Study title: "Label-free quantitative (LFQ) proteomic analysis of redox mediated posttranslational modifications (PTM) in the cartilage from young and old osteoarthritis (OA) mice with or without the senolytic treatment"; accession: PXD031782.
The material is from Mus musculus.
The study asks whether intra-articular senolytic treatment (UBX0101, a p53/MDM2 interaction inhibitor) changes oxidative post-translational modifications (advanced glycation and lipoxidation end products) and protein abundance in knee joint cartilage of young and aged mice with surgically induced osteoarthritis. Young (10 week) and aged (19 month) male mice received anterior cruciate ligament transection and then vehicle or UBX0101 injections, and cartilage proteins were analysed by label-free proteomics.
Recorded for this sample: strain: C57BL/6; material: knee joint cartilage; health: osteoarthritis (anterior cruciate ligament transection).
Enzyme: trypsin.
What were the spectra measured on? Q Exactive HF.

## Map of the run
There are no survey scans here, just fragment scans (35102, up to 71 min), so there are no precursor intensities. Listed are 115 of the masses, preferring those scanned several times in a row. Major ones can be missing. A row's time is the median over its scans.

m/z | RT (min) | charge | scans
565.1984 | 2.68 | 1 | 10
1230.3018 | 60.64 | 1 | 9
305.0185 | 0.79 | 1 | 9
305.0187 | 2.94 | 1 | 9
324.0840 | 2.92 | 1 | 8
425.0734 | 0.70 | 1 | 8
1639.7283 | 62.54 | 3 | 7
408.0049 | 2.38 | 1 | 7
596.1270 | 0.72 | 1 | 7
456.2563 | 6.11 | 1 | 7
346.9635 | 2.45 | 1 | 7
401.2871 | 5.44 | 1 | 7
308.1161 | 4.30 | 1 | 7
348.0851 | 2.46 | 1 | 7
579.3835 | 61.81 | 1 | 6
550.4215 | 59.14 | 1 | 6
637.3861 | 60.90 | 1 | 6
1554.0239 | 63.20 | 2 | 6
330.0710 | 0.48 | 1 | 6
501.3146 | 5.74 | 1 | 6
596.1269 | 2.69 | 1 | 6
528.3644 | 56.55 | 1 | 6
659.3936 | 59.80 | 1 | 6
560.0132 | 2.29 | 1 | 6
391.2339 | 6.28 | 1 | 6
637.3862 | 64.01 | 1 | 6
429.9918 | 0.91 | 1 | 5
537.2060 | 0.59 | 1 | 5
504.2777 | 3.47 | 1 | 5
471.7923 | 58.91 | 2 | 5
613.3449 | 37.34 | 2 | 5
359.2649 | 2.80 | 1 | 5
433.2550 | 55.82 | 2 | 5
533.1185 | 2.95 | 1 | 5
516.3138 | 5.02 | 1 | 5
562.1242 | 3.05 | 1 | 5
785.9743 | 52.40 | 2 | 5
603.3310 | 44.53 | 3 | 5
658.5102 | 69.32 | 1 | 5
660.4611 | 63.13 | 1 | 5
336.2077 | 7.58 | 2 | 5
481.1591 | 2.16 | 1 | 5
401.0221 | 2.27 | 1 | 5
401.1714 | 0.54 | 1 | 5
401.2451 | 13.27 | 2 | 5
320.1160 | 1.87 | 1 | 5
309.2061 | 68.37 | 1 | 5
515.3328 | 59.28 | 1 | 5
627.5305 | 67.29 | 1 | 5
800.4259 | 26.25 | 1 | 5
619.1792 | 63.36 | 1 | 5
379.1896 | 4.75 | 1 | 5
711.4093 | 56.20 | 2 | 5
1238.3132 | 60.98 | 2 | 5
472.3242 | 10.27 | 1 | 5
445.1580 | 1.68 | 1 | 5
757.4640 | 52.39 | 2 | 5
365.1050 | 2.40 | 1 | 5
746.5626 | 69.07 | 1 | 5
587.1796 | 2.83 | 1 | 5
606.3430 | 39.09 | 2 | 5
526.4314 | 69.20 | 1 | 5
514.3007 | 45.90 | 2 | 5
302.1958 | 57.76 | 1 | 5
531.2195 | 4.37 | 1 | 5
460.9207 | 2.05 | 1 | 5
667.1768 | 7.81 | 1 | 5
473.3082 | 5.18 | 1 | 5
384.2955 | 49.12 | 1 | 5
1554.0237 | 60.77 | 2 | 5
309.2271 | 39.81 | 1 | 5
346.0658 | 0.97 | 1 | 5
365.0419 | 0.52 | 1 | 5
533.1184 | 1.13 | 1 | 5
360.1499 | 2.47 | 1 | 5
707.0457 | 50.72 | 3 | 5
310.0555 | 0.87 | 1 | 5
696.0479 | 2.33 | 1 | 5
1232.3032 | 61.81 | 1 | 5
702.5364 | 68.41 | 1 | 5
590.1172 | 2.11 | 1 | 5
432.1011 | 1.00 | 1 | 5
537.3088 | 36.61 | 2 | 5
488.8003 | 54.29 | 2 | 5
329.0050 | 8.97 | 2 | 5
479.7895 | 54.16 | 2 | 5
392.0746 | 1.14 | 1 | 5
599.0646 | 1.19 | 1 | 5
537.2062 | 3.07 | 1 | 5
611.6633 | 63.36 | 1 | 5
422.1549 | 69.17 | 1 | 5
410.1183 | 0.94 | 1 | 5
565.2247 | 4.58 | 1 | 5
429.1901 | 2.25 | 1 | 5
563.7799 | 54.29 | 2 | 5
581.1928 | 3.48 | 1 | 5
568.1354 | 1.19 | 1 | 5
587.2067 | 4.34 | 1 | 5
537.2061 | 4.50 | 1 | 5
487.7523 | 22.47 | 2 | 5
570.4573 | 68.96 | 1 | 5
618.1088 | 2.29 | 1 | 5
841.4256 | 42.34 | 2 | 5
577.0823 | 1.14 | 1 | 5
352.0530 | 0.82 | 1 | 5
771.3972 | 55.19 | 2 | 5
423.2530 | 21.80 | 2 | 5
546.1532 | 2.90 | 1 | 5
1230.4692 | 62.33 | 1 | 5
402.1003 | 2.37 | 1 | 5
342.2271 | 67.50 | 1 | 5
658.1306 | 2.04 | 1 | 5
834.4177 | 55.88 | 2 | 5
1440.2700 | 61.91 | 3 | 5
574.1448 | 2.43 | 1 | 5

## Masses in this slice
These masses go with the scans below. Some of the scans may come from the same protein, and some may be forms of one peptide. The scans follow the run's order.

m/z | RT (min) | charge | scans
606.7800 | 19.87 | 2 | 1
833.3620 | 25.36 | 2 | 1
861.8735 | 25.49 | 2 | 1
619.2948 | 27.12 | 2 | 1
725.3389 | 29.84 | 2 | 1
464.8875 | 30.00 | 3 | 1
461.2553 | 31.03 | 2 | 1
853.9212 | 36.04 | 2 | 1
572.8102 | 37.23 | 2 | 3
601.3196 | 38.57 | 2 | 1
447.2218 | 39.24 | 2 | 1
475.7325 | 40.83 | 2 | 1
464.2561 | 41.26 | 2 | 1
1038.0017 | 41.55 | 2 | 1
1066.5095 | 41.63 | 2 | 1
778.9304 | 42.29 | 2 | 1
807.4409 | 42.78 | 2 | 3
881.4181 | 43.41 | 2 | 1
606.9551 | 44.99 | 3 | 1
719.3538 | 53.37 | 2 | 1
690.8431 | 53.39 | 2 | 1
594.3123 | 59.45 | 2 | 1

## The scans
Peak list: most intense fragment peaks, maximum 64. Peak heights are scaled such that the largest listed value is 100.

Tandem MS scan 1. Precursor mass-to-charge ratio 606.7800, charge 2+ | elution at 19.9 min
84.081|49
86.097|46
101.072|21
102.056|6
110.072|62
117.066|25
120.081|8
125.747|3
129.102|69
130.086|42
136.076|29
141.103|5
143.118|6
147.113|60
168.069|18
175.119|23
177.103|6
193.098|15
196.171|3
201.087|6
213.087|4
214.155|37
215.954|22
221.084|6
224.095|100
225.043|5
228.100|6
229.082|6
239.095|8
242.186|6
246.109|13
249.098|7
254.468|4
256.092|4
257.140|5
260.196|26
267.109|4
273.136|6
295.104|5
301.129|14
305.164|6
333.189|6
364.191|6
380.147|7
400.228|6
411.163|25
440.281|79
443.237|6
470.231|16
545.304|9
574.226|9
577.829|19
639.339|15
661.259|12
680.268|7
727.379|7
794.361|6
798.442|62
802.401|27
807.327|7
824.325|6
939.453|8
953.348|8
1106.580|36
Fragment matches:
y(1) +K: 147.113
y(2) +L: 260.196
y(5) +SYE: 639.339
y(6) +Y: 802.401
y(7) +H: 939.453
y(7) 2+: 470.231
b(3) +[Carbamidomethyl]-SEH: 411.163
b(4) +Y: 574.226
b(5) +S: 661.259
b(6) +Y: 824.325
b(7) +E: 953.348
y(1)-H2O: 129.102
y(1)-NH3: 130.086
y(2)-H2O: 242.186
b(2)-H2O: 256.092
a(1): 117.066
a(2): 246.109
internal SYE: 380.147
immonium K-NH3: 84.081
immonium L/I: 86.097
immonium E: 102.056
immonium H: 110.072
immonium Y: 136.076
Candidate: [Carbamidomethyl]-SEHYSYELK (more likely than not, 70%)

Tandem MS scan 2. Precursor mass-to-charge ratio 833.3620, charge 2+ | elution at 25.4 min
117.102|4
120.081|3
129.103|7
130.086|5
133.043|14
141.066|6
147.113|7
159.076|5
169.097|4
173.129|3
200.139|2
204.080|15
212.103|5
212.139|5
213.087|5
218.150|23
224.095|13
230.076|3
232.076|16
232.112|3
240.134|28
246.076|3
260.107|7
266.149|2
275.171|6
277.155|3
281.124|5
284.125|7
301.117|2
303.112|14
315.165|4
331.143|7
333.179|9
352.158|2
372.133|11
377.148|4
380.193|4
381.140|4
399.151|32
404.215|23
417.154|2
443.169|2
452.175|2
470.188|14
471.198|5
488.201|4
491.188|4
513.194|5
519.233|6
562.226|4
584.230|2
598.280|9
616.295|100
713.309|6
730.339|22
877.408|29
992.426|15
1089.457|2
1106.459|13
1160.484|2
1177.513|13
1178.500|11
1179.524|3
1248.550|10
Fragment matches:
y(1) +K: 147.113
y(2) +A: 218.150
y(3) +D: 333.179
y(4) +A: 404.215
y(6) +PD: 616.295
y(7) +N: 730.339
y(8) +F: 877.408
y(9) +D: 992.426
y(11) +AN: 1177.513
y(12) +A: 1248.550
b(2) +GT: 159.076
y(1)-H2O: 129.103
y(1)-NH3: 130.086
y(2)-H2O: 200.139
y(3)-H2O: 315.165
y(6)-H2O: 598.280
y(7)-NH3: 713.309
y(9)-NH3 2+: 488.201
y(10)-NH3: 1089.457
y(11)-NH3: 1160.484
b(2)-H2O: 141.066
b(3)-H2O: 240.134
b(5)-H2O: 471.198
internal C[Carbamidomethyl]A-CO: 204.080
internal NP: 212.103
internal PD: 213.087
internal ND: 230.076
internal C[Carbamidomethyl]A: 232.076
internal VC[Carbamidomethyl]-CO: 232.112
internal VC[Carbamidomethyl]: 260.107
internal PDA: 284.125
internal C[Carbamidomethyl]AA: 303.112
internal VC[Carbamidomethyl]A: 331.143
internal NDF: 377.148
internal PDAD: 399.151
internal C[Carbamidomethyl]AAN: 417.154
internal PDADA: 470.188
internal NDFN: 491.188
immonium F: 120.081
immonium C(cam): 133.043
Candidate: GTVC[Carbamidomethyl]AANDFNPDADAK (almost certain, 99%)

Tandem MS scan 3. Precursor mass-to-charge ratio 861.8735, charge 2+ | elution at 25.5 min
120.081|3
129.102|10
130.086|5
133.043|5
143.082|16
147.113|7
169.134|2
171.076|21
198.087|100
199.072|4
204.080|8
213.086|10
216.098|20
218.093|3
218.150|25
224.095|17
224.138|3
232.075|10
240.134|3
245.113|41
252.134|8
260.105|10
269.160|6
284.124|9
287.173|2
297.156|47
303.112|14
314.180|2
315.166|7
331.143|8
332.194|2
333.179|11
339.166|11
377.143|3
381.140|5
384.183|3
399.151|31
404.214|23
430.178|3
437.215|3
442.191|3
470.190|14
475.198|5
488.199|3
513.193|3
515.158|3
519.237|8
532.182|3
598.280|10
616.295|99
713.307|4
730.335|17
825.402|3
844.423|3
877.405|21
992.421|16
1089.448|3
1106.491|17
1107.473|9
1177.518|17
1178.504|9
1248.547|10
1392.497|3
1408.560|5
Against scan 2, this peptide measures about 57.02 Da heavier. Shared peaks include scan 2's y(3), y(4), y(6), y(7), y(8), y(9), y(11) and y(12). Shifted by that mass: that scan's b(2) to 216.098.
Fragment matches:
y(1) +K: 147.113
y(2) +A: 218.150
y(3) +D: 333.179
y(4) +A: 404.214
y(5) +D: 519.237
y(6) +P: 616.295
y(7) +N: 730.335
y(8) +F: 877.405
y(9) +D: 992.421
y(10) +N: 1106.491
y(11) +A: 1177.518
y(12) +A: 1248.547
y(13) +C[Carbamidomethyl]: 1408.560
b(2) +[Carbamidomethyl]-GT: 216.098
b(3) +V: 315.166
b(4) +C[Carbamidomethyl]: 475.198
y(1)-H2O: 129.102
y(1)-NH3: 130.086
y(6)-H2O: 598.280
y(9)-NH3 2+: 488.199
b(2)-H2O: 198.087
b(3)-H2O: 297.156
b(7)-H2O: 713.307
b(10)-H2O: 1089.448
a(3): 287.173
internal AA: 143.082
internal C[Carbamidomethyl]A-CO: 204.080
internal PD: 213.086
internal C[Carbamidomethyl]A: 232.075
internal VC[Carbamidomethyl]: 260.105
internal PDA: 284.124
internal C[Carbamidomethyl]AA: 303.112
internal VC[Carbamidomethyl]A: 331.143
internal NDF: 377.143
internal PDAD: 399.151
internal PDADA: 470.190
immonium F: 120.081
immonium C(cam): 133.043
Candidate: [Carbamidomethyl]-GTVC[Carbamidomethyl]AANDFNPDADAK (more likely than not, 70%)

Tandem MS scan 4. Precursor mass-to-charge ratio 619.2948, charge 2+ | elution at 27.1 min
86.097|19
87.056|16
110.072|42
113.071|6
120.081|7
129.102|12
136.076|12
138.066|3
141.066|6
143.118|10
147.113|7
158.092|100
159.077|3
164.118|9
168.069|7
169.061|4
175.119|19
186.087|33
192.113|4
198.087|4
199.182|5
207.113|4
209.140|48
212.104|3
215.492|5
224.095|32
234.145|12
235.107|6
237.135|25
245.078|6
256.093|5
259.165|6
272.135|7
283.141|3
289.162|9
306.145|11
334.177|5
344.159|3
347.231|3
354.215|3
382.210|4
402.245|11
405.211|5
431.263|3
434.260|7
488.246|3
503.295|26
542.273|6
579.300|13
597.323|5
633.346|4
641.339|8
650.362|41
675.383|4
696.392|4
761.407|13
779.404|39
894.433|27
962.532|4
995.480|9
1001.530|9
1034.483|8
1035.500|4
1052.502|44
Fragment matches:
y(1) +R: 175.119
y(2) +N: 289.162
y(3) +L: 402.245
y(4) +T: 503.295
y(5) +F: 650.362
y(6) +E: 779.404
y(7) +D: 894.433
y(8) +T: 995.480
y(9) +G: 1052.502
b(2) +[Carbamidomethyl]-GA: 186.087
b(4) +GT: 344.159
y(2)-NH3: 272.135
y(9)-H2O: 1034.483
a(1): 87.056
a(2): 158.092
internal GT-H2O: 141.066
internal GT: 159.077
internal DE: 245.078
immonium L/I: 86.097
immonium F: 120.081
Candidate: [Carbamidomethyl]-GAGTDEFTLNR (more likely than not, 70%)

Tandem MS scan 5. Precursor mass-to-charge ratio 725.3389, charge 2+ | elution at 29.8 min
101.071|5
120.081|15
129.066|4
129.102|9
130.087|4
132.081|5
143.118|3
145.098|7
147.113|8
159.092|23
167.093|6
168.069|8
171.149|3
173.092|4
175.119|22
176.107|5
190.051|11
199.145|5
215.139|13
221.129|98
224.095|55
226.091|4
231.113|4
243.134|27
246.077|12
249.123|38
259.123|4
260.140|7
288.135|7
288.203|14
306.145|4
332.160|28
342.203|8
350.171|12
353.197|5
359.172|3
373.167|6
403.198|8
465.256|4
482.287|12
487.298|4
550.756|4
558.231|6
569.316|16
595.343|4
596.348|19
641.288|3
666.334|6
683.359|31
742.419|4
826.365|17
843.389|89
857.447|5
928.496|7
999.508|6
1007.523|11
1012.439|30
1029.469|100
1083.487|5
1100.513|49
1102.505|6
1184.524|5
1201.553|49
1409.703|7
Fragment matches:
y(1) +R: 175.119
y(2) +L: 288.203
y(3) +H[Carbamidomethyl]: 482.287
y(4) +S: 569.316
y(5) +N: 683.359
y(6) +C[Carbamidomethyl]: 843.389
y(7) +W: 1029.469
y(8) +A: 1100.513
y(8) 2+: 550.756
y(9) +T: 1201.553
b(2) +TF: 249.123
b(3) +T: 350.171
y(3)-NH3: 465.256
y(5)-NH3: 666.334
y(6)-NH3: 826.365
y(7)-NH3: 1012.439
y(8)-NH3: 1083.487
y(9)-NH3: 1184.524
b(2)-H2O: 231.113
b(3)-H2O: 332.160
b(4)-H2O: 403.198
a(2): 221.129
internal TA-CO: 145.098
internal TA: 173.092
internal TAW: 359.172
immonium F: 120.081
immonium W: 159.092
Candidate: TFTAWC[Carbamidomethyl]NSH[Carbamidomethyl]LR (highly likely, 90%)

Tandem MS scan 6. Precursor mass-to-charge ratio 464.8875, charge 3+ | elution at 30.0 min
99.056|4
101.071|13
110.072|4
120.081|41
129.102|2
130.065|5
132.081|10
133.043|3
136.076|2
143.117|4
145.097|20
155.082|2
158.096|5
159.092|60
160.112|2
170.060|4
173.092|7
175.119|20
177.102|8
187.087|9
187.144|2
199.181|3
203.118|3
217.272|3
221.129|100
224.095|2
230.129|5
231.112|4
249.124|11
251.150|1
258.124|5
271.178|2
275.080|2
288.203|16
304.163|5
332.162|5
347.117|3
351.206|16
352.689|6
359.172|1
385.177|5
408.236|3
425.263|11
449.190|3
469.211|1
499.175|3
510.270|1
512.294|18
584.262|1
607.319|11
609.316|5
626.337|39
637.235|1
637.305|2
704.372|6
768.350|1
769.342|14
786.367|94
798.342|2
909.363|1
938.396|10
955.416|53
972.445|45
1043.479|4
Against scan 5, this peptide measures about 57.02 Da lighter. Recurring here: that scan's b(2), y(1) and y(2). Shifted by that mass: that scan's y(3) to 425.263, y(4) to 512.294, y(5) to 626.337, y(6) to 786.367, y(7) to 972.445.
Fragment matches:
y(1) +R: 175.119
y(2) +L: 288.203
y(3) +H: 425.263
y(4) +S: 512.294
y(5) +N: 626.337
y(6) +C[Carbamidomethyl]: 786.367
y(7) +W: 972.445
y(8) +A: 1043.479
b(2) +TF: 249.124
y(2)-NH3: 271.178
y(3)-NH3: 408.236
y(5)-NH3: 609.316
y(6)-H2O: 768.350
y(6)-NH3: 769.342
y(6)-NH3 2+: 385.177
y(7)-NH3: 955.416
b(2)-H2O: 231.112
b(3)-H2O: 332.162
a(2): 221.129
internal TA-CO: 145.097
internal TA-H2O: 155.082
internal TA: 173.092
internal AW-CO: 230.129
internal HL: 251.150
internal AW: 258.124
internal C[Carbamidomethyl]N: 275.080
internal WC[Carbamidomethyl]: 347.117
internal TAW: 359.172
internal C[Carbamidomethyl]NSH: 499.175
immonium H: 110.072
immonium F: 120.081
immonium C(cam): 133.043
immonium W: 159.092
Candidate: TFTAWC[Carbamidomethyl]NSHLR (almost certain, 99%)

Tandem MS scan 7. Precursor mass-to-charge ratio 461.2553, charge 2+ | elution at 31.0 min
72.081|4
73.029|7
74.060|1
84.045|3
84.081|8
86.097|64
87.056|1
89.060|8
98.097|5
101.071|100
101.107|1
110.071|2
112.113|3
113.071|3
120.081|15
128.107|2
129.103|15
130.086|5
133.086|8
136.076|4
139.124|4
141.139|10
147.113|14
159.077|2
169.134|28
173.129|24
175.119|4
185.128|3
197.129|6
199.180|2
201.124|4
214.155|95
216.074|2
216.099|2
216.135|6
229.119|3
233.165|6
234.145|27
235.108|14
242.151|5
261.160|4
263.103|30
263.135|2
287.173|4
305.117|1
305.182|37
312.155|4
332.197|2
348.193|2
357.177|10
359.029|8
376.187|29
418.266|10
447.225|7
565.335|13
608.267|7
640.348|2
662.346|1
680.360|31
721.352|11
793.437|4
Fragment matches:
y(1) +K: 147.113
y(2) +S: 234.145
y(3) +A: 305.182
y(4) +I: 418.266
y(5) +F: 565.335
y(6) +D: 680.360
b(2) +[Carbamidomethyl]-AL: 242.151
b(3) +D: 357.177
y(1)-H2O: 129.103
y(1)-NH3: 130.086
y(2)-H2O: 216.135
y(3)-H2O: 287.173
y(4)-NH3 2+: 201.124
y(6)-H2O: 662.346
a(1): 101.071
a(2): 214.155
internal AS: 159.077
internal IA: 185.128
internal LD: 229.119
internal FI-CO: 233.165
internal DF-CO: 235.108
internal FI: 261.160
internal DF: 263.103
internal FIA: 332.197
internal LDF: 376.187
internal DFIA: 447.225
immonium K-NH3: 84.081
immonium L/I: 86.097
immonium K: 101.107
immonium F: 120.081
Candidate: [Carbamidomethyl]-ALDFIASK (more likely than not, 75%)

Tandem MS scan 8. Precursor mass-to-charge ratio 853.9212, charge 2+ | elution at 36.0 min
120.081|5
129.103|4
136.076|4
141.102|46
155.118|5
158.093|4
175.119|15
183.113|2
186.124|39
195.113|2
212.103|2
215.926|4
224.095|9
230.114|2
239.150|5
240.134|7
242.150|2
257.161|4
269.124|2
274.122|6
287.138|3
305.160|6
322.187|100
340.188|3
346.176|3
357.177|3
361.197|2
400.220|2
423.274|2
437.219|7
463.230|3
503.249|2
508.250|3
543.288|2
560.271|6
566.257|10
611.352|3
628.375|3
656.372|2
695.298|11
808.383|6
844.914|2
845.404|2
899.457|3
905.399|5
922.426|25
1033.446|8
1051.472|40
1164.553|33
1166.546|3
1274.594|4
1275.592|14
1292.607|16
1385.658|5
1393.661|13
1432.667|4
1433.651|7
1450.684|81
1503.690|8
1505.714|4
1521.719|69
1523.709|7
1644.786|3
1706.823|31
Fragment matches:
y(1) +R: 175.119
y(2) +F: 322.187
y(3) +D: 437.219
y(4) +E: 566.257
y(5) +E: 695.298
y(6) +I: 808.383
y(7) +N: 922.426
y(8) +E: 1051.472
y(9) +I: 1164.553
y(10) +Q: 1292.607
y(11) +T: 1393.661
y(12) +G: 1450.684
y(13) +A: 1521.719
b(1) +[Carbamidomethyl]-K: 186.124
b(2) +A: 257.161
b(5) +GTQ: 543.288
b(6) +I: 656.372
b(8) +EN: 899.457
b(12): 1385.658
y(1)-NH3: 158.093
y(2)-NH3: 305.160
y(7)-NH3: 905.399
y(10)-H2O: 1274.594
y(10)-NH3: 1275.592
y(12)-H2O: 1432.667
y(12)-NH3: 1433.651
b(2)-H2O: 239.150
b(2)-NH3: 240.134
a(6): 628.375
parent-H2O 2+: 844.914
parent-NH3 2+: 845.404
internal TQ-H2O: 212.103
internal TQ: 230.114
internal QI: 242.150
internal IEN: 357.177
internal GTQI: 400.220
immonium F: 120.081
Candidate: [Carbamidomethyl]-KAGTQIENIEEDFR (highly likely, 90%)

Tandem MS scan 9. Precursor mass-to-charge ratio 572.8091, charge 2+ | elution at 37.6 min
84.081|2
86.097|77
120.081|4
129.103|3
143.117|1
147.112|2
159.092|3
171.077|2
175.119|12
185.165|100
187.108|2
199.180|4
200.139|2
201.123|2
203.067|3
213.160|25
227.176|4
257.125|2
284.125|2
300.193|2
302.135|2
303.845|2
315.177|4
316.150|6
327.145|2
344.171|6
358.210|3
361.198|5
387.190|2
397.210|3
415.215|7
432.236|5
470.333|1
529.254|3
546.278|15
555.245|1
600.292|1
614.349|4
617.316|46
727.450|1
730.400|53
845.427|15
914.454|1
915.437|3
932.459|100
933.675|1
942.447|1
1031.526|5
Fragment matches:
y(1) +R: 175.119
y(2) +W: 361.198
y(3) +A: 432.236
y(4) +N: 546.278
y(5) +A: 617.316
y(6) +I: 730.400
y(7) +D: 845.427
y(8) +S: 932.459
y(9) +V: 1031.526
b(2) +LV: 213.160
b(3) +S: 300.193
b(4) +D: 415.215
y(2)-NH3: 344.171
y(4)-NH3: 529.254
y(5)-NH3: 600.292
y(8)-H2O: 914.454
y(8)-NH3: 915.437
b(4)-H2O: 397.210
a(2): 185.165
internal VS: 187.108
internal SD: 203.067
internal ANA: 257.125
internal VSD-H2O: 284.125
internal VSD: 302.135
internal SDI: 316.150
internal SDIA: 387.190
immonium L/I: 86.097
immonium W: 159.092
Candidate: LVSDIANAWR (almost certain, 99%)

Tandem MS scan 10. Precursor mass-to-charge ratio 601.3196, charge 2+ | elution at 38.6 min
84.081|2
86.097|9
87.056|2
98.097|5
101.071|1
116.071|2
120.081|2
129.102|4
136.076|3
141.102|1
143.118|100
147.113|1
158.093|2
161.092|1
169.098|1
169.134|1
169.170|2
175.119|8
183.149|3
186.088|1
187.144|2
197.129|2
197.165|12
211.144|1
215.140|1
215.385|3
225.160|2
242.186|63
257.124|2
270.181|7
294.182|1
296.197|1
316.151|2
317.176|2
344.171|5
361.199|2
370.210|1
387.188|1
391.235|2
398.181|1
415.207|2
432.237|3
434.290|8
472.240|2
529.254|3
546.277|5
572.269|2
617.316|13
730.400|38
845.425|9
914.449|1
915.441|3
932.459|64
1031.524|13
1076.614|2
Against scan 9, this peptide measures about 57.02 Da heavier. Recurring here: scan 9's y(2), y(3), y(4), y(5), y(6), y(7), y(8) and y(9). Moved by the same mass: that scan's b(2) to 270.181, b(4) to 472.240.
Fragment matches:
y(1) +R: 175.119
y(2) +W: 361.199
y(3) +A: 432.237
y(4) +N: 546.277
y(5) +A: 617.316
y(6) +I: 730.400
y(7) +D: 845.425
y(8) +S: 932.459
y(9) +V: 1031.524
b(2) +[Carbamidomethyl]-LV: 270.181
b(4) +SD: 472.240
y(1)-NH3: 158.093
y(2)-NH3: 344.171
y(3)-NH3: 415.207
y(4)-NH3: 529.254
y(8)-H2O: 914.449
a(1): 143.118
a(2): 242.186
internal AN: 186.088
internal ANA: 257.124
internal SDI: 316.151
internal IANA: 370.210
internal SDIA: 387.188
immonium L/I: 86.097
immonium N: 87.056
Candidate: [Carbamidomethyl]-LVSDIANAWR (highly likely, 85%)

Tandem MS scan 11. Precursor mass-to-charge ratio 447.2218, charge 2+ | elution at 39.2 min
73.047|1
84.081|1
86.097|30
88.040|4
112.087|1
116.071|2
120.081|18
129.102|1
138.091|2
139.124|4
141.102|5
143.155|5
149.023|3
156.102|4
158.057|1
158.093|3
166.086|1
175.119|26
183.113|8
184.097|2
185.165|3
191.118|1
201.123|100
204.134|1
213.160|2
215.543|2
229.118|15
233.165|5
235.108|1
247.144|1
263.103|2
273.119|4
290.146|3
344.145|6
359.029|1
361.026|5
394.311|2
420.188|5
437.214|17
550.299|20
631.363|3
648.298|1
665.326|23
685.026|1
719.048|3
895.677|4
Fragment matches:
y(1) +R: 175.119
y(2) +D: 290.146
y(3) +F: 437.214
y(4) +I: 550.299
y(5) +D: 665.326
b(2) +DL: 229.118
b(3) +D: 344.145
y(1)-NH3: 158.093
y(2)-NH3: 273.119
y(3)-NH3: 420.188
y(5)-NH3: 648.298
a(1): 88.040
a(2): 201.123
internal FD-CO: 235.108
internal FD: 263.103
immonium L/I: 86.097
immonium R-NH3: 112.087
immonium F: 120.081
Candidate: DLDIFDR (almost certain, 98%)

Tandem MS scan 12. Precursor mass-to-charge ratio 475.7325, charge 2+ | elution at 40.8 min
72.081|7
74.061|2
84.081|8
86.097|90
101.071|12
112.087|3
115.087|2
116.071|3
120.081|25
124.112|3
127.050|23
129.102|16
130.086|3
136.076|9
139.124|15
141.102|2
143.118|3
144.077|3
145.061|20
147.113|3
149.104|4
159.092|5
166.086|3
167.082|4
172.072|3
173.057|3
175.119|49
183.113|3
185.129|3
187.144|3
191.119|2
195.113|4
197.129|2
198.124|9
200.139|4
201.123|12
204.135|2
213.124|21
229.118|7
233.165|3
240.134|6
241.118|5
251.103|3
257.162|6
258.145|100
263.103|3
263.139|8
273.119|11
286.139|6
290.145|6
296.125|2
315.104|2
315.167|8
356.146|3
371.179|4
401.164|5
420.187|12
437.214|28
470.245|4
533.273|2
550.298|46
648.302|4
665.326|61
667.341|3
Against scan 11, this peptide measures about 57.02 Da heavier. Shared peaks include that scan's y(1), y(2), y(3), y(4) and y(5). Moved by the same mass: that scan's b(2) to 286.139, b(3) to 401.164.
Fragment matches:
y(1) +R: 175.119
y(2) +D: 290.145
y(3) +F: 437.214
y(4) +I: 550.298
y(5) +D: 665.326
b(1) +[Carbamidomethyl]-D: 173.057
b(2) +L: 286.139
b(3) +D: 401.164
y(2)-NH3: 273.119
y(3)-NH3: 420.187
y(4)-NH3: 533.273
y(5)-NH3: 648.302
a(1): 145.061
a(2): 258.145
internal LD-CO: 201.123
internal LD: 229.118
internal FD: 263.103
immonium L/I: 86.097
immonium R-NH3: 112.087
immonium F: 120.081
Candidate: [Carbamidomethyl]-DLDIFDR (highly likely, 85%)

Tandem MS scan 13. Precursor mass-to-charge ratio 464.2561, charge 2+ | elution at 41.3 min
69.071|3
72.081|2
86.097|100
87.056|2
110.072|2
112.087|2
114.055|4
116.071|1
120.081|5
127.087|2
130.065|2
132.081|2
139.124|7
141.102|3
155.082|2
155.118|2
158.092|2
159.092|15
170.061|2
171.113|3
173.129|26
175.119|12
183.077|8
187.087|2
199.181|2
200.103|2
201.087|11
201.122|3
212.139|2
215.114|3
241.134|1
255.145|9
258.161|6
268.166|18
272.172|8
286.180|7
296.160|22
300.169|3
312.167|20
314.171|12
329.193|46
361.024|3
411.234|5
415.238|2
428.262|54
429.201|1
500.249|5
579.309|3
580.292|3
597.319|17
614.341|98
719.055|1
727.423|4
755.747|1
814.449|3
Fragment matches:
y(1) +R: 175.119
y(2) +P: 272.172
y(3) +G: 329.193
y(4) +V: 428.262
y(5) +W: 614.341
y(6) +I: 727.423
b(1) +[Acetyl]-A: 114.055
b(2) +S: 201.087
b(3) +I: 314.171
b(4) +W: 500.249
y(1)-NH3: 158.092
y(2)-NH3: 255.145
y(3)-NH3: 312.167
y(4)-NH3: 411.234
y(5)-NH3: 597.319
b(2)-H2O: 183.077
b(3)-H2O: 296.160
a(3): 286.180
internal GP-CO: 127.087
internal GP: 155.082
internal SI-CO: 173.129
internal SI: 201.122
internal IW: 300.169
immonium V: 72.081
immonium L/I: 86.097
immonium R-NH3: 112.087
immonium W: 159.092
Candidate: [Acetyl]-ASIWVGPR (almost certain, 99%)

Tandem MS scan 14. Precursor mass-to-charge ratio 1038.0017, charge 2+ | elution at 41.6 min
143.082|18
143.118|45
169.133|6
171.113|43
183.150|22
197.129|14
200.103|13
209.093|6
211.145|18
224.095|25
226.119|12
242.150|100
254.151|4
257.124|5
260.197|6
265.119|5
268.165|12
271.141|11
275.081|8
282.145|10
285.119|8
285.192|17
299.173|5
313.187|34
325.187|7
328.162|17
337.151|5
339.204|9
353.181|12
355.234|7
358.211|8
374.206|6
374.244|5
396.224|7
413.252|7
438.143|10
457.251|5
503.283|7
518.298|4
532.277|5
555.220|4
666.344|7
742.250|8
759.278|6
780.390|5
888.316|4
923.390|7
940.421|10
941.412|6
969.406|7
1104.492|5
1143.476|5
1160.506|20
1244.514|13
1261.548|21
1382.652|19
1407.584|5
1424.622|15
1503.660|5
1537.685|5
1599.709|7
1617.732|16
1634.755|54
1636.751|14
Fragment matches:
y(2) +KI: 260.197
y(3) +N: 374.244
y(4) +E: 503.283
y(5) +Y: 666.344
y(6) +N: 780.390
y(7) +C[Carbamidomethyl]: 940.421
y(9) +GY: 1160.506
y(10) +T: 1261.548
y(11) +Y: 1424.622
y(13) +PL: 1634.755
b(2) +GI: 171.113
b(3) +A: 242.150
b(4) +A: 313.187
y(7)-NH3: 923.390
y(9)-NH3: 1143.476
y(11)-NH3: 1407.584
y(13)-NH3: 1617.732
a(2): 143.118
a(4): 285.192
internal AA: 143.082
internal PL-CO: 183.150
internal AQ: 200.103
internal PL: 211.145
internal QP: 226.119
internal YT: 265.119
internal AAQ: 271.141
internal C[Carbamidomethyl]N: 275.081
internal QPL: 339.204
internal PLY: 374.206
internal YC[Carbamidomethyl]N: 438.143
internal PLYTG: 532.277
Candidate: GIAAQPLYTGYC[Carbamidomethyl]NYENKI (almost certain, 99%)

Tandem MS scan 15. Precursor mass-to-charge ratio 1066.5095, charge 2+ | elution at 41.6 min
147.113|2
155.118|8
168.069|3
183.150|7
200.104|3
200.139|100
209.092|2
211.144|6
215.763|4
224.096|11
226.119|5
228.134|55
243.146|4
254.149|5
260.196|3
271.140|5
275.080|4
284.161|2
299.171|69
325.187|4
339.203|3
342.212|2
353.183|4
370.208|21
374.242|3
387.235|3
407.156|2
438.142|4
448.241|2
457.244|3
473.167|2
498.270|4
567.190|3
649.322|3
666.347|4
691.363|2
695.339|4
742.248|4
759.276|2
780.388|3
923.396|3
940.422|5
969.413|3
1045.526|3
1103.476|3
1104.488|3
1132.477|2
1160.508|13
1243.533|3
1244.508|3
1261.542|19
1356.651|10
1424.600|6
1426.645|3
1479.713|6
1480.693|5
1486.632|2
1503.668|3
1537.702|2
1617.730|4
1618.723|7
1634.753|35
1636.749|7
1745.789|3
Against scan 14, the neutral mass is about 57.02 Da heavier. The peaks in common include that scan's y(3), y(5), y(6), y(7), y(9), y(10), y(11) and y(13). Shifted by that mass: scan 14's b(2) to 228.134, b(3) to 299.171, b(4) to 370.208.
Fragment matches:
y(2) +KI: 260.196
y(3) +N: 374.242
y(5) +YE: 666.347
y(6) +N: 780.388
y(7) +C[Carbamidomethyl]: 940.422
y(8) +Y: 1103.476
y(9) +G: 1160.508
y(10) +T: 1261.542
y(11) +Y: 1424.600
y(12) +L: 1537.702
y(13) +P: 1634.753
b(2) +[Carbamidomethyl]-GI: 228.134
b(3) +A: 299.171
b(4) +A: 370.208
b(5) +Q: 498.270
y(5)-NH3: 649.322
y(7)-NH3: 923.396
y(10)-H2O: 1243.533
y(10)-NH3: 1244.508
y(13)-NH3: 1617.730
y(14)-NH3: 1745.789
a(2): 200.139
a(4): 342.212
internal PL-CO: 183.150
internal AQ: 200.104
internal PL: 211.144
internal QP: 226.119
internal NK: 243.146
internal AAQ: 271.140
internal C[Carbamidomethyl]N: 275.080
internal QPL: 339.203
internal NYE: 407.156
internal YC[Carbamidomethyl]N: 438.142
internal C[Carbamidomethyl]NYE: 567.190
internal PLYTGY: 695.339
y(8) isotope: 1104.488
y(13)-NH3 isotope: 1618.723
Candidate: [Carbamidomethyl]-GIAAQPLYTGYC[Carbamidomethyl]NYENKI (more likely than not, 75%)

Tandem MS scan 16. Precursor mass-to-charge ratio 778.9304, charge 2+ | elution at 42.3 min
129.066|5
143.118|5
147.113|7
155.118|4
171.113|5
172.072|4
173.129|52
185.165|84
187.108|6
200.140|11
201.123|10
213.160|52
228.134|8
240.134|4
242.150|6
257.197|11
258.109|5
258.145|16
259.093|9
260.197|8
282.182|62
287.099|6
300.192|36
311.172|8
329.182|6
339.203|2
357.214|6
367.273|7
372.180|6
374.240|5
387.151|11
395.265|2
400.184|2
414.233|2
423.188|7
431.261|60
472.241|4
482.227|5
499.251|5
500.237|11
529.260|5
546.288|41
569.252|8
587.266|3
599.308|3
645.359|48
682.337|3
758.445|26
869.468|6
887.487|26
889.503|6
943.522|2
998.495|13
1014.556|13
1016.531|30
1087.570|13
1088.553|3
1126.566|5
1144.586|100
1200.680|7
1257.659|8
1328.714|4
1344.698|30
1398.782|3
Fragment matches:
y(1) +K: 147.113
y(2) +L: 260.197
y(3) +N: 374.240
y(4) +G: 431.261
y(5) +D: 546.288
y(6) +V: 645.359
y(7) +I: 758.445
y(8) +E: 887.487
y(9) +E: 1016.531
y(10) +A: 1087.570
y(11) +G: 1144.586
y(12) +I: 1257.659
y(13) +S: 1344.698
b(2) +LV: 213.160
b(3) +S: 300.192
y(3)-NH3: 357.214
y(4)-NH3: 414.233
y(5)-NH3: 529.260
y(8)-H2O: 869.468
y(11)-H2O: 1126.566
b(3)-H2O: 282.182
b(4)-H2O: 395.265
a(2): 185.165
internal GA: 129.066
internal IG-CO: 143.118
internal IG: 171.113
internal GN: 172.072
internal SI-CO: 173.129
internal VS: 187.108
internal NL-CO: 200.140
internal SI: 201.123
internal NL: 228.134
internal SIG-H2O: 240.134
internal IGA: 242.150
internal GAE: 258.109
internal SIG: 258.145
internal EE: 259.093
internal DGN: 287.099
internal SIGA: 329.182
internal GAEE: 387.151
internal DGNL: 400.184
Candidate: LVSIGAEEIVDGNLK (almost certain, 99%)

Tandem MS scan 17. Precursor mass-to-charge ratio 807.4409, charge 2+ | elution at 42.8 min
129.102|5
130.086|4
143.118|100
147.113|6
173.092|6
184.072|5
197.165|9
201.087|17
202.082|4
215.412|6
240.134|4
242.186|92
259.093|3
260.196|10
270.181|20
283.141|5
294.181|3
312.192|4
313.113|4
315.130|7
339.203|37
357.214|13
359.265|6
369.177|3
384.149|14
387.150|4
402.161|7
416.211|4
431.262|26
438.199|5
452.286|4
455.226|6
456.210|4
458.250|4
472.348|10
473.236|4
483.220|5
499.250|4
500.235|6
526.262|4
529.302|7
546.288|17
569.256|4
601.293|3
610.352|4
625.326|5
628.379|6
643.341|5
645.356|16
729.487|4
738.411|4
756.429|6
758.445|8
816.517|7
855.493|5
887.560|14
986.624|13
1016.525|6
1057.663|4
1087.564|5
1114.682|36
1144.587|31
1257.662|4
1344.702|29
Relative to scan 16, this peptide measures about 57.02 Da heavier. Recurring here: that scan's y(5), y(6), y(7), y(9), y(10), y(11), y(12) and y(13). Moved by the same mass: scan 16's b(2) to 270.181, b(3) to 357.214.
Fragment matches:
y(1) +K: 147.113
y(2) +L: 260.196
y(4) +GN: 431.262
y(5) +D: 546.288
y(6) +V: 645.356
y(7) +I: 758.445
y(9) +EE: 1016.525
y(10) +A: 1087.564
y(11) +G: 1144.587
y(12) +I: 1257.662
y(13) +S: 1344.702
b(2) +[Carbamidomethyl]-LV: 270.181
b(3) +S: 357.214
y(1)-H2O: 129.102
y(1)-NH3: 130.086
b(3)-H2O: 339.203
b(4)-H2O: 452.286
a(1): 143.118
a(2): 242.186
internal AE-CO: 173.092
internal AE: 201.087
internal EE: 259.093
internal GAEE: 387.150
Candidate: [Carbamidomethyl]-LVSIGAEEIVDGNLK (more likely than not, 70%)

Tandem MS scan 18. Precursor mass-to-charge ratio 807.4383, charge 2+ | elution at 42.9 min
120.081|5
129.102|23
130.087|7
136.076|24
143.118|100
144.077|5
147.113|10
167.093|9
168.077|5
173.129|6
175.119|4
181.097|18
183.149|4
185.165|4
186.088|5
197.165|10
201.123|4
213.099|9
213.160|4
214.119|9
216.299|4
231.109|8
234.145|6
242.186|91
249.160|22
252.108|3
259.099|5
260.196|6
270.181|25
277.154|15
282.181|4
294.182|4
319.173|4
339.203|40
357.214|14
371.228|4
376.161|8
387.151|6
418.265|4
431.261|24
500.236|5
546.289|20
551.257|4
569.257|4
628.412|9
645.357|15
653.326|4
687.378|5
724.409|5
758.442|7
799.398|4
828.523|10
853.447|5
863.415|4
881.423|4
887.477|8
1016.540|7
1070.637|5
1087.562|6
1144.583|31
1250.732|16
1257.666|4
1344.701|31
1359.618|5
Relative to scan 16, this peptide measures about 57.02 Da heavier. Shared peaks include scan 16's y(5), y(6), y(7), y(8), y(10), y(11), y(12) and y(13). Shifted by that mass: that scan's b(2) to 270.181, b(3) to 357.214.
Fragment matches:
y(1) +K: 147.113
y(2) +L: 260.196
y(4) +GN: 431.261
y(5) +D: 546.289
y(6) +V: 645.357
y(7) +I: 758.442
y(8) +E: 887.477
y(10) +AE: 1087.562
y(11) +G: 1144.583
y(12) +I: 1257.666
y(13) +S: 1344.701
b(2) +[Carbamidomethyl]-LV: 270.181
b(3) +S: 357.214
y(1)-H2O: 129.102
y(1)-NH3: 130.087
b(3)-H2O: 339.203
a(1): 143.118
a(2): 242.186
internal SI-CO: 173.129
internal IV-CO: 185.165
internal SI: 201.123
internal IV: 213.160
internal GAEE: 387.151
Candidate: [Carbamidomethyl]-LVSIGAEEIVDGNLK (more likely than not, 70%)

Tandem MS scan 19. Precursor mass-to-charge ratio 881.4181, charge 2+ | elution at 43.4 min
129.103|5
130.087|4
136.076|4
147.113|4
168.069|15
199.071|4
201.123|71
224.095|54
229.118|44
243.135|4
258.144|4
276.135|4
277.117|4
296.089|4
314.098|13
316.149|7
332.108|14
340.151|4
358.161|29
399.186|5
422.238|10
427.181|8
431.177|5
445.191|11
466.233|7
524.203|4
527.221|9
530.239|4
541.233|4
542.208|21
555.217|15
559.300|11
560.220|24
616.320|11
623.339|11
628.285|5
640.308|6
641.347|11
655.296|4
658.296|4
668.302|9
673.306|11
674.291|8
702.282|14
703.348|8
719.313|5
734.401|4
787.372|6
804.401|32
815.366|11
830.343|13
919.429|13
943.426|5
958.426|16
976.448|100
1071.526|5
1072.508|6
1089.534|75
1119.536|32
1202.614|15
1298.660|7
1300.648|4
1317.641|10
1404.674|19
Fragment matches:
y(1) +K: 147.113
y(3) +FQ: 422.238
y(4) +H: 559.300
y(5) +G: 616.320
y(6) +S: 703.348
y(7) +T: 804.401
y(8) +D: 919.429
y(9) +G: 976.448
y(10) +I: 1089.534
y(11) +I: 1202.614
y(12) +D: 1317.641
y(13) +S: 1404.674
b(2) +DL: 229.118
b(3) +E: 358.161
b(4) +S: 445.191
b(5) +D: 560.220
b(6) +I: 673.306
b(9) +IGD: 958.426
y(1)-H2O: 129.103
y(1)-NH3: 130.087
y(2)-NH3: 258.144
y(7)-NH3: 787.372
y(10)-H2O: 1071.526
y(10)-NH3: 1072.508
b(3)-H2O: 340.151
b(4)-H2O: 427.181
b(5)-H2O: 542.208
b(6)-H2O: 655.296
a(2): 201.123
internal LE: 243.135
internal FQ: 276.135
internal ESD-H2O: 314.098
internal SDI: 316.149
internal ESD: 332.108
Candidate: DLESDIIGDTSGHFQK (almost certain, 99%)

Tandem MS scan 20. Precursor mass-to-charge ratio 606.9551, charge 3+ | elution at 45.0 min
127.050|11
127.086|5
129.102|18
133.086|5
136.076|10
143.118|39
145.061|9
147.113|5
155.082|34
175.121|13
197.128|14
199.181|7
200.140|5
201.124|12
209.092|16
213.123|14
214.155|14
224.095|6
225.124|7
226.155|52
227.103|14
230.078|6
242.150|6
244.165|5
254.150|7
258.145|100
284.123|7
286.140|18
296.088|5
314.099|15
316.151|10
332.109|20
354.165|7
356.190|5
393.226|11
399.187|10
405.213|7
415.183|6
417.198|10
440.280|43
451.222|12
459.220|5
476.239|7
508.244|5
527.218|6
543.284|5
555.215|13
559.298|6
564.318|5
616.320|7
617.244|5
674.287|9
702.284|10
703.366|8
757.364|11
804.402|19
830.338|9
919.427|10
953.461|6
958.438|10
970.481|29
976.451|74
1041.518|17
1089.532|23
Against scan 19, this peptide measures about 57.02 Da heavier. The peaks in common include that scan's y(1), y(4), y(5), y(7), y(8), y(9) and y(10). Moved by the same mass: that scan's b(2) to 286.140, b(3) to 415.183, b(5) to 617.244.
Fragment matches:
y(1) +K: 147.113
y(4) +HFQ: 559.298
y(5) +G: 616.320
y(7) +TS: 804.402
y(8) +D: 919.427
y(9) +G: 976.451
y(10) +I: 1089.532
b(2) +[Carbamidomethyl]-DL: 286.140
b(3) +E: 415.183
b(5) +SD: 617.244
y(1)-H2O: 129.102
y(3)-NH3: 405.213
y(9)-H2O: 958.438
a(1): 145.061
a(2): 258.145
internal ESD-H2O: 314.099
internal SDI: 316.151
internal ESD: 332.109
Candidate: [Carbamidomethyl]-DLESDIIGDTSGHFQK (more likely than not, 70%)

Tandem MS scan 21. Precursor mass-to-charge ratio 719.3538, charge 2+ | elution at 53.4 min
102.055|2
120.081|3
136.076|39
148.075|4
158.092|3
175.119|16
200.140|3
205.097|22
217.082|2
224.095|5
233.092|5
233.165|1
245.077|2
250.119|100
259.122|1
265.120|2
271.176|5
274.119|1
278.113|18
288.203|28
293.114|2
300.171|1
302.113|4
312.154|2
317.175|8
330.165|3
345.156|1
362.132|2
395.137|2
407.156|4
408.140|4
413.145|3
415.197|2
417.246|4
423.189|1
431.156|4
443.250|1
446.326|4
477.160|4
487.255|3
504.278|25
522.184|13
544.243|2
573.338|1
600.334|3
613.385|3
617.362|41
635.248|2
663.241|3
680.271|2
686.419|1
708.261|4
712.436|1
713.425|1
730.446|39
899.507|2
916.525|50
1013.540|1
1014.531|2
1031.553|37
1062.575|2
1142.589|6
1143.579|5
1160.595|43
Fragment matches:
y(1) +R: 175.119
y(2) +I: 288.203
y(3) +E: 417.246
y(4) +S: 504.278
y(5) +L: 617.362
y(6) +L: 730.446
y(7) +W: 916.525
y(8) +D: 1031.553
y(9) +E: 1160.595
b(2) +[Carbamidomethyl]-GY: 278.113
b(3) +E: 407.156
b(4) +D: 522.184
b(5) +W: 708.261
y(1)-NH3: 158.092
y(2)-NH3: 271.176
y(4)-NH3: 487.255
y(5)-NH3: 600.334
y(6)-H2O: 712.436
y(6)-NH3: 713.425
y(7)-NH3: 899.507
y(8)-H2O: 1013.540
y(8)-NH3: 1014.531
y(9)-H2O: 1142.589
y(9)-NH3: 1143.579
a(2): 250.119
a(5): 680.271
internal SE: 217.082
internal ED: 245.077
internal YE-CO: 265.120
internal DW-CO: 274.119
internal YE: 293.114
internal WL: 300.171
internal DW: 302.113
internal LSE-H2O: 312.154
internal LSE: 330.165
internal YED: 408.140
internal EDW-H2O: 413.145
internal DWL: 415.197
internal EDW: 431.156
internal LLSE: 443.250
internal EDWL: 544.243
immonium E: 102.055
immonium Y: 136.076
Candidate: [Carbamidomethyl]-GYEDWLLSEIR (more likely than not, 70%)

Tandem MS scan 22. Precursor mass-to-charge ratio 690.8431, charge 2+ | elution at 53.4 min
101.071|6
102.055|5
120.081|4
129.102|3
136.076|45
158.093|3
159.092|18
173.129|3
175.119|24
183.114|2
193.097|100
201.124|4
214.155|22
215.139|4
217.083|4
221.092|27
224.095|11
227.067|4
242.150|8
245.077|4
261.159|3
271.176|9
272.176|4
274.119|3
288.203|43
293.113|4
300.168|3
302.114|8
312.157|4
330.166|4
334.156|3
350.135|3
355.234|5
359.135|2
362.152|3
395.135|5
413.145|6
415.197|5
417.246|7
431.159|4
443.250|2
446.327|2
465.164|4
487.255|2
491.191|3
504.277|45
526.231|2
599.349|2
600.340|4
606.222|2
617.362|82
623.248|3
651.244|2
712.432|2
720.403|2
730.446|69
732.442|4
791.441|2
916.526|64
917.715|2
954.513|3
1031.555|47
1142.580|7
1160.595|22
Fragment matches:
y(1) +R: 175.119
y(2) +I: 288.203
y(3) +E: 417.246
y(4) +S: 504.277
y(5) +L: 617.362
y(6) +L: 730.446
y(7) +W: 916.526
y(8) +D: 1031.555
y(9) +E: 1160.595
b(2) +GY: 221.092
b(3) +E: 350.135
b(4) +D: 465.164
b(5) +W: 651.244
y(1)-NH3: 158.093
y(2)-NH3: 271.176
y(4)-NH3: 487.255
y(5)-H2O: 599.349
y(5)-NH3: 600.340
y(6)-H2O: 712.432
y(9)-H2O: 1142.580
a(2): 193.097
a(5): 623.248
internal LS-CO: 173.129
internal LS-H2O: 183.114
internal LS: 201.124
internal SE: 217.083
internal ED-H2O: 227.067
internal ED: 245.077
internal WL-CO: 272.176
internal DW-CO: 274.119
internal YE: 293.113
internal WL: 300.168
internal DW: 302.114
internal LSE-H2O: 312.157
internal LSE: 330.166
internal EDW-H2O: 413.145
internal DWL: 415.197
internal EDW: 431.159
internal LLSE: 443.250
immonium E: 102.055
immonium Y: 136.076
immonium W: 159.092
Candidate: GYEDWLLSEIR (almost certain, 99%)

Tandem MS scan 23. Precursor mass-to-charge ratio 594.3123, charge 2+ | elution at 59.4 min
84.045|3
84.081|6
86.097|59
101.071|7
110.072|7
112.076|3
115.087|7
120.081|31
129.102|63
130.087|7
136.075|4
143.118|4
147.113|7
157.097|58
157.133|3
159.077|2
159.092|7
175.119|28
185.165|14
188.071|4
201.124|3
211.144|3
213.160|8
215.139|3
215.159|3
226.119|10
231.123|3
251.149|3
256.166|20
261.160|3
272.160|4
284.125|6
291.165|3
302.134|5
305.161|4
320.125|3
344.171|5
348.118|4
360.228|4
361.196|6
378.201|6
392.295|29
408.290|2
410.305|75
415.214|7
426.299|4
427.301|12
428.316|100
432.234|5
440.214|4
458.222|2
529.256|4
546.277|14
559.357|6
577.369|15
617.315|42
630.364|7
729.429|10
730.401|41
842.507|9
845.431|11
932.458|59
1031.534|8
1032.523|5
Relative to scan 10, this peptide measures about 14.01 Da lighter. The peaks in common include that scan's y(2), y(3), y(4), y(5), y(6), y(7), y(8) and y(9). Shifted by that mass: that scan's b(2) to 256.166, b(4) to 458.222.
Fragment matches:
y(1) +R: 175.119
y(2) +W: 361.196
y(3) +A: 432.234
y(4) +N: 546.277
y(5) +A: 617.315
y(6) +I: 730.401
y(7) +D: 845.431
y(8) +S: 932.458
y(9) +V: 1031.534
b(1) +[Carbamyl]-L: 157.097
b(2) +V: 256.166
b(4) +SD: 458.222
y(2)-NH3: 344.171
y(3)-NH3: 415.214
y(4)-NH3: 529.256
b(4)-H2O: 440.214
a(1): 129.102
internal VSD-H2O: 284.125
internal VSD: 302.134
immonium L/I: 86.097
immonium W: 159.092
Candidate: [Carbamyl]-LVSDIANAWR (highly likely, 90%)

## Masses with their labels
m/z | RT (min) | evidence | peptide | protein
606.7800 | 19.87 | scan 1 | [Carbamidomethyl]-SEHYSYELK (uncertain) | Hexb, if the peptide is right
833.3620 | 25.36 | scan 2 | GTVC[Carbamidomethyl]AANDFNPDADAK | Anxa6
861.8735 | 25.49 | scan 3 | [Carbamidomethyl]-GTVC[Carbamidomethyl]AANDFNPDADAK (uncertain) | Anxa6, if the peptide is right
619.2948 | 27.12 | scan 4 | [Carbamidomethyl]-GAGTDEFTLNR (uncertain) | Anxa3, if the peptide is right
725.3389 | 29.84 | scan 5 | TFTAWC[Carbamidomethyl]NSH[Carbamidomethyl]LR | Actn3 (or a close relative)
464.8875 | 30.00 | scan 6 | TFTAWC[Carbamidomethyl]NSHLR | Actn3 (or a close relative)
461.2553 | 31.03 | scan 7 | [Carbamidomethyl]-ALDFIASK (uncertain) | Actn3 (or a close relative), if the peptide is right
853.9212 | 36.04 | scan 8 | [Carbamidomethyl]-KAGTQIENIEEDFR | Actn3 (or a close relative)
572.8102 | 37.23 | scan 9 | LVSDIANAWR | Actn3
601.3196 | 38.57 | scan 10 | [Carbamidomethyl]-LVSDIANAWR | Actn3
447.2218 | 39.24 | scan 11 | DLDIFDR | Mlec
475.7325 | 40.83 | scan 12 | [Carbamidomethyl]-DLDIFDR | Mlec
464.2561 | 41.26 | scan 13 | [Acetyl]-ASIWVGPR | Anxa3
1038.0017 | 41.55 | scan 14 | GIAAQPLYTGYC[Carbamidomethyl]NYENKI | Hexb
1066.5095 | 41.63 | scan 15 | [Carbamidomethyl]-GIAAQPLYTGYC[Carbamidomethyl]NYENKI (uncertain) | Hexb, if the peptide is right
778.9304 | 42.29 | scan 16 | LVSIGAEEIVDGNLK | Actn3
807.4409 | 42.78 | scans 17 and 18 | [Carbamidomethyl]-LVSIGAEEIVDGNLK (uncertain) | Actn3, if the peptide is right
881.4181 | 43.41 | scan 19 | DLESDIIGDTSGHFQK | Anxa6
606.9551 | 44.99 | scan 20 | [Carbamidomethyl]-DLESDIIGDTSGHFQK (uncertain) | Anxa6, if the peptide is right
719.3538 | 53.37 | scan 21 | [Carbamidomethyl]-GYEDWLLSEIR (uncertain) | Actn3, if the peptide is right
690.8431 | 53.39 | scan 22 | GYEDWLLSEIR | Actn3
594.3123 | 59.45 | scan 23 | [Carbamyl]-LVSDIANAWR | Actn3

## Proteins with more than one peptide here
- Scans 2 and 19: 2 peptides of Annexin A6 (Anxa6, P14824). These scans cover residues 141-156 and 355-370 of its 673 residues. Scans 3 and 20 may belong here too.
- Scans 5, 6, 8, 9, 10, 16, 22 and 23: 5 peptides of Alpha-actinin-3 (Actn3, O88990). These scans cover residues 49-73, 120-134, 373-382 and 390-400 of its 900 residues. 2 of the peptides could also come from a close relative. Scans 7, 17, 18 and 21 may belong here too.